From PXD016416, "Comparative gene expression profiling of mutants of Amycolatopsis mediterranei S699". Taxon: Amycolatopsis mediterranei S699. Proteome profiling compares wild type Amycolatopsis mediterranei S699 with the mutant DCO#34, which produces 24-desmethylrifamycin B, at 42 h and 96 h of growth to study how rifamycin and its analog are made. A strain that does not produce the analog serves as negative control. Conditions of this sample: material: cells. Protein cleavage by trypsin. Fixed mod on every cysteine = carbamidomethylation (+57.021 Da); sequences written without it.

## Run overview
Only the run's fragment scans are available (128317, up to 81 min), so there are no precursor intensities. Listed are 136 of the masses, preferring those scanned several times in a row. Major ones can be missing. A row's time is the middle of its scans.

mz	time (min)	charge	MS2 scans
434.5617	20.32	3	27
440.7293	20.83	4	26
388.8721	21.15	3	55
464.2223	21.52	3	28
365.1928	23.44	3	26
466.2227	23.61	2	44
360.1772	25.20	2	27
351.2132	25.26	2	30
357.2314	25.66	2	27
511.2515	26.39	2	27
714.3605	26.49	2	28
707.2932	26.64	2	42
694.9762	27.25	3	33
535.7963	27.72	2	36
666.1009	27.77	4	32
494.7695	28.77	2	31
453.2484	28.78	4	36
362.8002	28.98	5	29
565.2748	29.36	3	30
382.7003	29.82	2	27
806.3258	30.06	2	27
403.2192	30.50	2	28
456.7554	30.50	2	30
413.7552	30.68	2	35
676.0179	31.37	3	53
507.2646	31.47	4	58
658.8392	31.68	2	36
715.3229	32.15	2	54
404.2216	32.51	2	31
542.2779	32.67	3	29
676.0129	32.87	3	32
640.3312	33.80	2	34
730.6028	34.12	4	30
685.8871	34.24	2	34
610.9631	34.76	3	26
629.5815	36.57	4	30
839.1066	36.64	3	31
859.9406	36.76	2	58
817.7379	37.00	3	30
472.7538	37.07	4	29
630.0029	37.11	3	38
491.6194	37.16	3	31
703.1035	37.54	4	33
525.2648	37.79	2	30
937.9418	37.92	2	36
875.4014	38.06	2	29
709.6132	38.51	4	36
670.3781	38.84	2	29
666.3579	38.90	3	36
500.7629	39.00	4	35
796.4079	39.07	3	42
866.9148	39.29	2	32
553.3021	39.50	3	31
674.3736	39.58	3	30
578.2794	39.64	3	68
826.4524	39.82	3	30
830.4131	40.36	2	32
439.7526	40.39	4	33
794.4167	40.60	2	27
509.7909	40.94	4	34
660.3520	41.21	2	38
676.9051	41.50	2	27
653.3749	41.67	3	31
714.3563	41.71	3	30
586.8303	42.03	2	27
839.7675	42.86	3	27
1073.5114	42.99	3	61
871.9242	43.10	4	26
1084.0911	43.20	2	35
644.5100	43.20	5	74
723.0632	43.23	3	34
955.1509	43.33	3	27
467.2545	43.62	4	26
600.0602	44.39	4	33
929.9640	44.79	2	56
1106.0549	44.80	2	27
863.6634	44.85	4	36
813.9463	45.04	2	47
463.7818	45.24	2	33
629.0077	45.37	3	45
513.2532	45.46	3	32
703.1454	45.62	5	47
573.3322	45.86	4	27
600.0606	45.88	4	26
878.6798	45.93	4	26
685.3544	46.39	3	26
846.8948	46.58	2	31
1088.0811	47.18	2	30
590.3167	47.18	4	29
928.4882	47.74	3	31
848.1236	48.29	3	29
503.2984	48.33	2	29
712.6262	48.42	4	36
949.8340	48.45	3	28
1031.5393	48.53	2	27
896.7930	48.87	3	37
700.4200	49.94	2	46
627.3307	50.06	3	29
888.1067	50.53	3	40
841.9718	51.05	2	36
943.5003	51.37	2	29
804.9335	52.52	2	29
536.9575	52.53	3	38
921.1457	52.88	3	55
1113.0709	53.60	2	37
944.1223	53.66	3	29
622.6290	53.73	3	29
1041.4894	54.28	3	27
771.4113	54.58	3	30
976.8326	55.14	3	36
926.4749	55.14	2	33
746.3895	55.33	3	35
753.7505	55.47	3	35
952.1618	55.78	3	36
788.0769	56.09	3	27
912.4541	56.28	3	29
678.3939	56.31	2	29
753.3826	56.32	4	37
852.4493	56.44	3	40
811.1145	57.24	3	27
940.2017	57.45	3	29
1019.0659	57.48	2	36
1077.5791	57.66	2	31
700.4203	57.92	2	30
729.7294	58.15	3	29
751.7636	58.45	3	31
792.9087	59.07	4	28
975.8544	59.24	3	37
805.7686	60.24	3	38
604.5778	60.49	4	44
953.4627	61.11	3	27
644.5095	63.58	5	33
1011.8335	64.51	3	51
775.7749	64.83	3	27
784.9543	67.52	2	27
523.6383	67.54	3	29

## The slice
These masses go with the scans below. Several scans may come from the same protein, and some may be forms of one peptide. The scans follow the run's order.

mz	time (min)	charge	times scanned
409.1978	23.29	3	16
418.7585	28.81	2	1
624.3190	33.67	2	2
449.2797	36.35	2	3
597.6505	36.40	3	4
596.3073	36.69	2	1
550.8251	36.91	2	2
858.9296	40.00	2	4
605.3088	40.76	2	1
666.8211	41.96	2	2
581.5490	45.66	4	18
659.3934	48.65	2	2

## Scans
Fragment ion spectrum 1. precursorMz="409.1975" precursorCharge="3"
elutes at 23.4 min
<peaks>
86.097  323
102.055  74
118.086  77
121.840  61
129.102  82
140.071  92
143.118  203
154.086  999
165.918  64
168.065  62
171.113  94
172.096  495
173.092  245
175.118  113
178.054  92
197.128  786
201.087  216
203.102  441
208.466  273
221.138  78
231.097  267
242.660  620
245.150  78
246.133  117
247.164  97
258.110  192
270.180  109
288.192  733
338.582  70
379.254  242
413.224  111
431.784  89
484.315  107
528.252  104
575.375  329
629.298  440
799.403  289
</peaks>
Assigned peaks: nothing assigned
Plausible peptides: no reliable match

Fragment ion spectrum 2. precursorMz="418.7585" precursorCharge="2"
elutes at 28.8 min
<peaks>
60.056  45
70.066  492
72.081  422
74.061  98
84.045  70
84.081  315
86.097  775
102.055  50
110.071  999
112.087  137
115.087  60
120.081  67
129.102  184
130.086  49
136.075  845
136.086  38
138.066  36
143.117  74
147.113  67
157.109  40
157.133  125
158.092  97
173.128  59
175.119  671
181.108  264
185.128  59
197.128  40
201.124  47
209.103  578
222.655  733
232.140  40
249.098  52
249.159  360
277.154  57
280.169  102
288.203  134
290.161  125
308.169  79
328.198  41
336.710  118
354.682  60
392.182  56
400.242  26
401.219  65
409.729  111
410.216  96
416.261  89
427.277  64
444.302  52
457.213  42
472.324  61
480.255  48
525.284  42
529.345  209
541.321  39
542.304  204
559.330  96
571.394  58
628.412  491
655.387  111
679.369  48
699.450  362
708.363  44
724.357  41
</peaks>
Assigned peaks:
175.119  y1 +R
232.140  y2 +G
416.261  y4 +AL
529.345  y5 +I
628.412  y6 +V
699.450  y7 +A
209.103  b2 +HA
308.169  b3 +V
157.109  y1-H2O
158.092  y1-NH3
328.198  y3-NH3
290.161  b3-H2O
181.108  a2
157.133  int. IA-CO
185.128  int. IA
72.081  immonium V
86.097  immonium L/I
110.071  immonium H
112.087  immonium R-NH3
Plausible peptides:
1) HAVIALGR, 0.99

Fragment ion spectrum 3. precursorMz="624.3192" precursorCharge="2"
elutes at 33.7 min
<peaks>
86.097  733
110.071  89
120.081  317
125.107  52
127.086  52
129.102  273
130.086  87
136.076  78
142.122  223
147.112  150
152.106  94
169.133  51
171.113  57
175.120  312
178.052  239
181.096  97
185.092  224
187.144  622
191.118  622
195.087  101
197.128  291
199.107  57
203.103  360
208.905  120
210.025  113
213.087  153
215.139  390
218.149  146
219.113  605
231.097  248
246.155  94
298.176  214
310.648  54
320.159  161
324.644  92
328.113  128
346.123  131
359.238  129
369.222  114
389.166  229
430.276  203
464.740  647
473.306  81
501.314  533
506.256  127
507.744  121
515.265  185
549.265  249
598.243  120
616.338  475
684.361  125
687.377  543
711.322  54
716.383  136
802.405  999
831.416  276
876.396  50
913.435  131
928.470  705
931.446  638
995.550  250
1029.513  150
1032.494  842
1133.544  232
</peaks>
Assigned peaks:
175.120  y1 +R
246.155  y2 +A
359.238  y3 +L
430.276  y4 +A
501.314  y5 +A
616.338  y6 +D
687.377  y7 +A
802.405  y8 +D
931.446  y9 +E
1032.494  y10 +T
1133.544  y11 +T
215.139  b2 +LT
913.435  y9-H2O
507.744  y10-H2O^2
197.128  b2-H2O
298.176  b3-H2O
187.144  a2
185.092  int. TT-H2O
203.103  int. TT
213.087  int. TE-H2O
231.097  int. TE
328.113  int. TED-H2O
346.123  int. TED
86.097  immonium L/I
Plausible peptides:
1) LTTEDADAALAR selected as M+1, 0.90
Likely interfering peptide: GHGATSHEVPTISVEPPR (3+, m/z 624.32): b2 195.087, y3 369.222, y6 684.361, b9 876.396, y9 995.550

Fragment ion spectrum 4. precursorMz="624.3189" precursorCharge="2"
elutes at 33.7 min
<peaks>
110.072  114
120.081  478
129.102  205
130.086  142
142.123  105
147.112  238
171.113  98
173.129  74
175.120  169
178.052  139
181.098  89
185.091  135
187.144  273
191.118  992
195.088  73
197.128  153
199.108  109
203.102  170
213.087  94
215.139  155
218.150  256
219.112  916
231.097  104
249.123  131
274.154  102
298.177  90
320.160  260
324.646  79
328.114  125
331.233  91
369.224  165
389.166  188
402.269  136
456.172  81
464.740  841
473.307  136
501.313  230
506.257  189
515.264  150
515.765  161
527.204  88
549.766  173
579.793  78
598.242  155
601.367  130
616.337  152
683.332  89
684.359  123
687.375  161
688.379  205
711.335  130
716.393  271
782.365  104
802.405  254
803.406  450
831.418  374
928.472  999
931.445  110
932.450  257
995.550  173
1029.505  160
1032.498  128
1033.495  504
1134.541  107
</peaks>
Assigned peaks:
147.112  y1 +K
218.150  y2 +A
331.233  y3 +L
402.269  y4 +A
473.307  y5 +A
601.367  y6 +Q
716.393  y7 +D
831.418  y8 +D
928.472  y9 +P
464.740  y9^2
515.264  y10^2 +T
219.112  b2 +AF
320.160  b3 +T
129.102  y1-H2O
130.086  y1-NH3
506.257  y10-H2O^2
579.793  y11-H2O^2
191.118  a2
171.113  int. TP-CO
181.098  int. TP-H2O
185.091  int. PD-CO
199.108  int. TP
213.087  int. PD
249.123  int. FT
328.114  int. PDD
456.172  int. PDDQ
598.242  int. PDDQAA
120.081  immonium F
515.765  y10^2 13C
Plausible peptides:
1) AFTPDDQAALAK, 0.99

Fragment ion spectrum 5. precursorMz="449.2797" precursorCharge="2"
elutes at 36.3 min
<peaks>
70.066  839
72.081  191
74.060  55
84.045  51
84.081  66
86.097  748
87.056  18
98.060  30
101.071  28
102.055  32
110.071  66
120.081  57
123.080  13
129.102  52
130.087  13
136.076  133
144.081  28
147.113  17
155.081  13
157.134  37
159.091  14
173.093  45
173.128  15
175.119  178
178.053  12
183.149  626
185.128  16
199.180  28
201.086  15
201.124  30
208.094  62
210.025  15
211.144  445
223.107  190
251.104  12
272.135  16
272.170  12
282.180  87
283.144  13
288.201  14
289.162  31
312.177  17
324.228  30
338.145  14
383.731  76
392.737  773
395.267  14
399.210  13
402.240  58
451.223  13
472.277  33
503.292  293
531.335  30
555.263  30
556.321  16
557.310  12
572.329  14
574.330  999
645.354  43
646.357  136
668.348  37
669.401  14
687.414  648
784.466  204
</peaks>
Assigned peaks:
175.119  y1 +R
289.162  y2 +N
503.292  y4 +TL
574.330  y5 +A
687.414  y6 +L
784.466  y7 +P
392.737  y7^2
211.144  b2 +LP
324.228  b3 +L
395.267  b4 +A
272.135  y2-NH3
556.321  y5-H2O
669.401  y6-H2O
383.731  y7-H2O^2
183.149  a2
155.081  int. AT-H2O
157.134  int. LA-CO
173.093  int. AT
185.128  int. LA
282.180  int. PLA
70.066  immonium P
74.060  immonium T
86.097  immonium L/I
87.056  immonium N
Plausible peptides:
1) LPLATLNR, 0.99

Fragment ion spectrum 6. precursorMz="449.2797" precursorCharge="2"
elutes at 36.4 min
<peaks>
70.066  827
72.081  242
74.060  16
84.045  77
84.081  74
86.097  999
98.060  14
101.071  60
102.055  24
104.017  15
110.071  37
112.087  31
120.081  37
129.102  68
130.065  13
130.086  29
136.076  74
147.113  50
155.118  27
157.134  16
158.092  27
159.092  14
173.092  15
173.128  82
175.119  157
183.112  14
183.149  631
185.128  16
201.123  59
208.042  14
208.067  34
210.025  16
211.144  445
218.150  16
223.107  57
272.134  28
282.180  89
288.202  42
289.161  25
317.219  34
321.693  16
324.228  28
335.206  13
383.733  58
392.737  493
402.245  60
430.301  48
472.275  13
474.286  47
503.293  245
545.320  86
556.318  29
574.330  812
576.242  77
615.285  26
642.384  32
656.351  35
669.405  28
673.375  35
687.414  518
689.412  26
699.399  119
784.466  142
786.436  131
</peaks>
Same precursor as scan 5 and at about the same time. Recurring here: that scan's b3, y1, y2, y4, y5, y6, y7 and y7^2.
Assigned peaks:
175.119  y1 +R
289.161  y2 +N
402.245  y3 +L
503.293  y4 +T
574.330  y5 +A
687.414  y6 +L
784.466  y7 +P
392.737  y7^2
211.144  b2 +LP
324.228  b3 +L
158.092  y1-NH3
272.134  y2-NH3
556.318  y5-H2O
669.405  y6-H2O
335.206  y6-H2O^2
383.733  y7-H2O^2
183.149  a2
157.134  int. LA-CO
173.092  int. AT
185.128  int. LA
282.180  int. PLA
70.066  immonium P
74.060  immonium T
86.097  immonium L/I
112.087  immonium R-NH3
Plausible peptides:
1) LPLATLNR, 0.99
Likely interfering peptide: LSGPDLGIK (2+, m/z 450.26): y1 147.113, b2 201.123, y3 317.219, y4 430.301, y6 642.384, y7 699.399, y8 786.436

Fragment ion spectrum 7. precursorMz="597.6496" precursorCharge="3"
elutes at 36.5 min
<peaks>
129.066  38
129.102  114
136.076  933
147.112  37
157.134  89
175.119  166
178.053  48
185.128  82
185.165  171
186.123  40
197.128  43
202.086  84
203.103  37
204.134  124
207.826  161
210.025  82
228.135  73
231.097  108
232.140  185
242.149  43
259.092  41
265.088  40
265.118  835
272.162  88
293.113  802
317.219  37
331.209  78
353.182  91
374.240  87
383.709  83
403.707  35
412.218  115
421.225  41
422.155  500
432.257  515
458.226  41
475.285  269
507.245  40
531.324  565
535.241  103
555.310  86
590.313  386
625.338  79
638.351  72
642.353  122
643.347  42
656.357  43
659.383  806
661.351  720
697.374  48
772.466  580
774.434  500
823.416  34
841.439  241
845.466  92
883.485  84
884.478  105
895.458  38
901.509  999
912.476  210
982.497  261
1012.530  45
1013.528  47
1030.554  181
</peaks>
Assigned peaks: nothing assigned
Plausible peptides: none found
Part of the spectrum fits: YEELQVTVGR (2+, m/z 597.31): y1 175.119, y2 232.140, b2 293.113, y3 331.209, b3 422.155, y4 432.257, y5 531.324, b4 535.241, y6 659.383, y7 772.466, y8 901.509, y9 1030.554

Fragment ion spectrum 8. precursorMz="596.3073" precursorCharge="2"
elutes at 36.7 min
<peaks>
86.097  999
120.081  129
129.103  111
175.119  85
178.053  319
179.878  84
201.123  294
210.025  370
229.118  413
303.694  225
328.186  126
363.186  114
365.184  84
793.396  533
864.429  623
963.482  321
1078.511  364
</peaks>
Assigned peaks:
363.186  y3 +SEK
793.396  y7
864.429  y8 +A
963.482  y9 +V
1078.511  y10 +D
229.118  b2 +ID
328.186  b3 +V
129.103  y1-H2O
201.123  a2
86.097  immonium L/I
Plausible peptides:
1) IDVASTIESEK, 0.99

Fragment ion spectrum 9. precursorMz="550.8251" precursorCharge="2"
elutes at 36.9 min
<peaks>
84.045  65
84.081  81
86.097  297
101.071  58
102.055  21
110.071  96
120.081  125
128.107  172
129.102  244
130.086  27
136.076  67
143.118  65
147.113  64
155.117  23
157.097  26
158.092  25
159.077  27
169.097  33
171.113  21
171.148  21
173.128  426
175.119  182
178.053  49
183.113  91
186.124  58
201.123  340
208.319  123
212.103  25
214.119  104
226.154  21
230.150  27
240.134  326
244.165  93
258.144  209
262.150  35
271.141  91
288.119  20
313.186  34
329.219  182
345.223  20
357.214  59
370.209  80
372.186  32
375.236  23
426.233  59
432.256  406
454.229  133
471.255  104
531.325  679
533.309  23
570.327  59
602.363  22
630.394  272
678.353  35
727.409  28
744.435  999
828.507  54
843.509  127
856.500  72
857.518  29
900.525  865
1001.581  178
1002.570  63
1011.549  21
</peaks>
Assigned peaks:
175.119  y1 +R
262.150  y2 +S
375.236  y3 +L
432.256  y4 +G
531.325  y5 +V
630.394  y6 +V
744.435  y7 +N
843.509  y8 +V
900.525  y9 +G
1001.581  y10 +T
201.123  b2 +VT
258.144  b3 +G
357.214  b4 +V
471.255  b5 +N
570.327  b6 +V
158.092  y1-NH3
727.409  y7-NH3
183.113  b2-H2O
240.134  b3-H2O
454.229  b5-NH3
173.128  a2
230.150  a3
329.219  a4
129.102  int. GV-CO
143.118  int. GL-CO
157.097  int. GV
159.077  int. TG
171.113  int. GL
186.124  int. VN-CO
214.119  int. VN
271.141  int. GVN
313.186  int. VNV
370.209  int. GVNV
372.186  int. TGVN
86.097  immonium L/I
Plausible peptides:
1) VTGVNVVGLSR, 0.99

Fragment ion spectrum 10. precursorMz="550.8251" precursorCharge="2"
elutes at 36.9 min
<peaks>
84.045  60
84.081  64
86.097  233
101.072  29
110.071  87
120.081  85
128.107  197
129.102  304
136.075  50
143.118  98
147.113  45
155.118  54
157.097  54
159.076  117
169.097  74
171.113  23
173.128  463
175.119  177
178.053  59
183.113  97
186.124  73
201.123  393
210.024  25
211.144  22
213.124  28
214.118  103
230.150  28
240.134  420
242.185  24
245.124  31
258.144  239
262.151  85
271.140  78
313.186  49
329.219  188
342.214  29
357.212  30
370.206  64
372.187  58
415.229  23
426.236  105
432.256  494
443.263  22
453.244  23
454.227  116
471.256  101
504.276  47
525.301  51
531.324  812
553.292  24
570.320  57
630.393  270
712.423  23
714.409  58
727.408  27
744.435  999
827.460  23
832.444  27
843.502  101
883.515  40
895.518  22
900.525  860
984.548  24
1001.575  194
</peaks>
Same precursor as scan 9 and at about the same time. Shared peaks include scan 9's y2, y4, y5, y6, y7, y8, y9 and y10.
Assigned peaks:
175.119  y1 +R
262.151  y2 +S
432.256  y4 +GL
531.324  y5 +V
630.393  y6 +V
744.435  y7 +N
843.502  y8 +V
900.525  y9 +G
1001.575  y10 +T
201.123  b2 +VT
258.144  b3 +G
357.212  b4 +V
471.256  b5 +N
570.320  b6 +V
245.124  y2-NH3
415.229  y4-NH3
727.408  y7-NH3
984.548  y10-NH3
183.113  b2-H2O
240.134  b3-H2O
453.244  b5-H2O
454.227  b5-NH3
553.292  b6-NH3
173.128  a2
230.150  a3
329.219  a4
443.263  a5
129.102  int. GV-CO
143.118  int. GL-CO
157.097  int. GV
159.076  int. TG
171.113  int. GL
186.124  int. VN-CO
214.118  int. VN
271.140  int. GVN
313.186  int. VNV
370.206  int. GVNV
372.187  int. TGVN
86.097  immonium L/I
Plausible peptides:
1) VTGVNVVGLSR, 0.99

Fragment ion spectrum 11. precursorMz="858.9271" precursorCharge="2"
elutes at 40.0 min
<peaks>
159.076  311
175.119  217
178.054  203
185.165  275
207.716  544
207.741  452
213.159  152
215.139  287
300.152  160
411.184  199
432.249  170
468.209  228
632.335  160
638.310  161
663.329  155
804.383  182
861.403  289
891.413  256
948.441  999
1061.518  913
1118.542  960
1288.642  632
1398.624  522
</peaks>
Assigned peaks: nothing assigned
Plausible peptides: unknown

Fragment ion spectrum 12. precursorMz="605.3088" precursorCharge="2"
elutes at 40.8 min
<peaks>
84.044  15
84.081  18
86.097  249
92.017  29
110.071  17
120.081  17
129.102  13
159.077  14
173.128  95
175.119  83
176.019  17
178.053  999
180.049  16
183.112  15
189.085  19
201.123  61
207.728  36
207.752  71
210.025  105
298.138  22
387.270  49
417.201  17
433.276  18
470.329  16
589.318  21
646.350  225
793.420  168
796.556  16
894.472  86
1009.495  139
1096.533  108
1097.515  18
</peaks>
Assigned peaks:
175.119  y1 +R
387.270  y3 +LV
646.350  y6 +GSD
793.420  y7 +F
894.472  y8 +T
1009.495  y9 +D
1096.533  y10 +S
201.123  b2 +LS
417.201  b4 +DT
183.112  b2-H2O
298.138  b3-H2O
173.128  a2
86.097  immonium L/I
120.081  immonium F
Plausible peptides:
1) LSDTFGSDLVR, 0.99

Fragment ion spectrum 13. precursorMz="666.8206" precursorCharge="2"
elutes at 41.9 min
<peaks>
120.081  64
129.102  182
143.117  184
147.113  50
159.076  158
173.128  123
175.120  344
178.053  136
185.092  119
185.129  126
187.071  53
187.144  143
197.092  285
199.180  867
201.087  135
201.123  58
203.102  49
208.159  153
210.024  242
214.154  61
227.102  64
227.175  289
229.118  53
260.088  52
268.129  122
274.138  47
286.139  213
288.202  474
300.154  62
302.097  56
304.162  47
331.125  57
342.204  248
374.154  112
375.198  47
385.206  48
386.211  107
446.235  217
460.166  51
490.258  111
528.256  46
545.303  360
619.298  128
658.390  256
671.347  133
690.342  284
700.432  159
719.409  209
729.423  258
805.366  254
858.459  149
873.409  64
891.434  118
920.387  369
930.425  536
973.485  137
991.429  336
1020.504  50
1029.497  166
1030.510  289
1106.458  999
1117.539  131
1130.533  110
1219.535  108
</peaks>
Assigned peaks:
175.120  y1 +R
288.202  y2 +L
671.347  y5 +GYY
873.409  y7 +SD
930.425  y8 +G
1029.497  y9 +V
1130.533  y10 +T
203.102  b2 +TT
185.092  b2-H2O
286.139  b3-H2O
385.206  b4-H2O
Plausible peptides:
1) TTTVGSDGYYLR, 0.90

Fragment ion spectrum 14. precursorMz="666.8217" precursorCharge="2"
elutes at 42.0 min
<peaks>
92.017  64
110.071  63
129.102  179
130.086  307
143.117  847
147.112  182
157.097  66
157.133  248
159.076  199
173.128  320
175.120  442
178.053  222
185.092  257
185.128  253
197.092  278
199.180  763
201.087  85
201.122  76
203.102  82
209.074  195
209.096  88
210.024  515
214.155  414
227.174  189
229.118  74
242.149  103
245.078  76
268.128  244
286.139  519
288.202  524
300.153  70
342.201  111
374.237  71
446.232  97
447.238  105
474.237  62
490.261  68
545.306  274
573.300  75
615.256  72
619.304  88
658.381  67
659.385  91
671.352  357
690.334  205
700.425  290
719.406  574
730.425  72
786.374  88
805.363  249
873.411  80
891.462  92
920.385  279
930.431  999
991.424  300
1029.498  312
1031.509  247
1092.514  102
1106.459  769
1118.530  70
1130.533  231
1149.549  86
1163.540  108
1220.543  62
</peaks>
Same precursor as scan 13 and at about the same time. Recurring here: scan 13's b2, y1, y2, y5, y7, y8, y9 and y10.
Assigned peaks:
175.120  y1 +R
288.202  y2 +L
671.352  y5 +GYY
786.374  y6 +D
873.411  y7 +S
930.431  y8 +G
1029.498  y9 +V
1130.533  y10 +T
203.102  b2 +TT
185.092  b2-H2O
286.139  b3-H2O
Plausible peptides:
1) TTTVGSDGYYLR, 0.90

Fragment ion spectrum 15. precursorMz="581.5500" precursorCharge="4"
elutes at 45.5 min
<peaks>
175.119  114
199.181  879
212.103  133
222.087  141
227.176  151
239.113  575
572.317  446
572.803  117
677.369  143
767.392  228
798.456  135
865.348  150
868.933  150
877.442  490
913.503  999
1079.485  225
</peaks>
Assigned peaks: nothing assigned
Plausible peptides: none found

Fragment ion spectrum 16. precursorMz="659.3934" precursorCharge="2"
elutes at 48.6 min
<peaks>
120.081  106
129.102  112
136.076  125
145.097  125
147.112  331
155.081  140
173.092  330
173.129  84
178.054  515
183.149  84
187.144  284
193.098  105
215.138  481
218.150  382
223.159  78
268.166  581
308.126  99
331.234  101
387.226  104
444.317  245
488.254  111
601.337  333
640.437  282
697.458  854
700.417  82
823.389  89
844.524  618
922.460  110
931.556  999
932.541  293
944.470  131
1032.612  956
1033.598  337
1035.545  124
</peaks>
Assigned peaks:
147.112  y1 +K
218.150  y2 +A
331.234  y3 +L
444.317  y4 +L
640.437  y6 +PV
697.458  y7 +G
844.524  y8 +F
931.556  y9 +S
1032.612  y10 +T
173.092  b2 +AT
387.226  b4 +IT
129.102  y1-H2O
155.081  b2-H2O
268.166  b3-H2O
145.097  a2
187.144  int. TI-CO
215.138  int. TI
120.081  immonium F
Plausible peptides:
1) ATITSFGPVLLAK, 0.99

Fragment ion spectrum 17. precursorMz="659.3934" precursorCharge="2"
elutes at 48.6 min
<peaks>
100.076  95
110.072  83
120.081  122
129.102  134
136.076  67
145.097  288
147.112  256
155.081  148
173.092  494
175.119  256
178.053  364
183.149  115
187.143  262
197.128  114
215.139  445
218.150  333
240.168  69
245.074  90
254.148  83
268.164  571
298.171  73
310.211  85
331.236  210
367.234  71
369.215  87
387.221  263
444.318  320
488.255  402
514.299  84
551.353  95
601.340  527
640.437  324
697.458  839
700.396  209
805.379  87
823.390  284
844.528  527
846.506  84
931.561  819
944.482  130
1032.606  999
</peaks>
The same precursor as scan 16 and at about the same time. Shared peaks include that scan's y2, y3, y4, y6, y7, y8, y9 and y10.
Assigned peaks:
147.112  y1 +K
218.150  y2 +A
331.236  y3 +L
444.318  y4 +L
640.437  y6 +PV
697.458  y7 +G
844.528  y8 +F
931.561  y9 +S
1032.606  y10 +T
173.092  b2 +AT
387.221  b4 +IT
129.102  y1-H2O
155.081  b2-H2O
268.164  b3-H2O
369.215  b4-H2O
145.097  a2
187.143  int. TI-CO
197.128  int. PV
215.139  int. TI
254.148  int. GPV
310.211  int. PVL
367.234  int. GPVL
120.081  immonium F
Plausible peptides:
1) ATITSFGPVLLAK, 0.99
Likely interfering peptide: ELHADLSGPIDEVINQAR (3+, m/z 659.67): y1 175.119, y4 488.255, y5 601.340, b8 823.390, y8 944.482

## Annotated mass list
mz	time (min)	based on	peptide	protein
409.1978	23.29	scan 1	not assigned	-
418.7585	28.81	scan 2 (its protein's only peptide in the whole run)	HAVIALGR	ATP-dependent DNA ligase (A0A9R0U7Z4) (rests on one peptide)
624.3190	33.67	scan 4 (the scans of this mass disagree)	AFTPDDQAALAK	Helicase HerA-like C-terminal domain-containing protein (A0A9R0P3X2)
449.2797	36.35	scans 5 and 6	LPLATLNR	Helicase HerA-like C-terminal domain-containing protein (A0A9R0P3X2)
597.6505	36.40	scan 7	not assigned	-
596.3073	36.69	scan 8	IDVASTIESEK	DUF350 domain-containing protein (A0A9R0NQC2)
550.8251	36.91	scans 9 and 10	VTGVNVVGLSR	UDP-N-acetylglucosamine acyltransferase (A0A9R0NQF4)
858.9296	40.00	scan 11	not assigned	-
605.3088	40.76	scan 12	LSDTFGSDLVR	DUF350 domain-containing protein (A0A9R0NQC2)
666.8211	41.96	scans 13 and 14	TTTVGSDGYYLR	UDP-N-acetylglucosamine acyltransferase (A0A9R0NQF4)
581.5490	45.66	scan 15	not assigned	-
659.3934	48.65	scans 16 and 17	ATITSFGPVLLAK	Helicase HerA-like C-terminal domain-containing protein (A0A9R0P3X2)

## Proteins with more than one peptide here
- Scans 4, 5, 6, 16 and 17: 3 peptides of Helicase HerA-like C-terminal domain-containing protein (RAM_36330, A0A9R0P3X2). These scans cover residues 41-48, 134-146 and 349-360 of its 508 residues.
- Scans 8 and 12: 2 peptides of DUF350 domain-containing protein (RAM_00965, A0A9R0NQC2). These scans cover residues 7-17 and 116-126 of its 150 residues.
- Scans 9, 10, 13 and 14: 2 peptides of UDP-N-acetylglucosamine acyltransferase (RAM_01060, A0A9R0NQF4). These scans cover residues 98-109 and 184-194 of its 239 residues.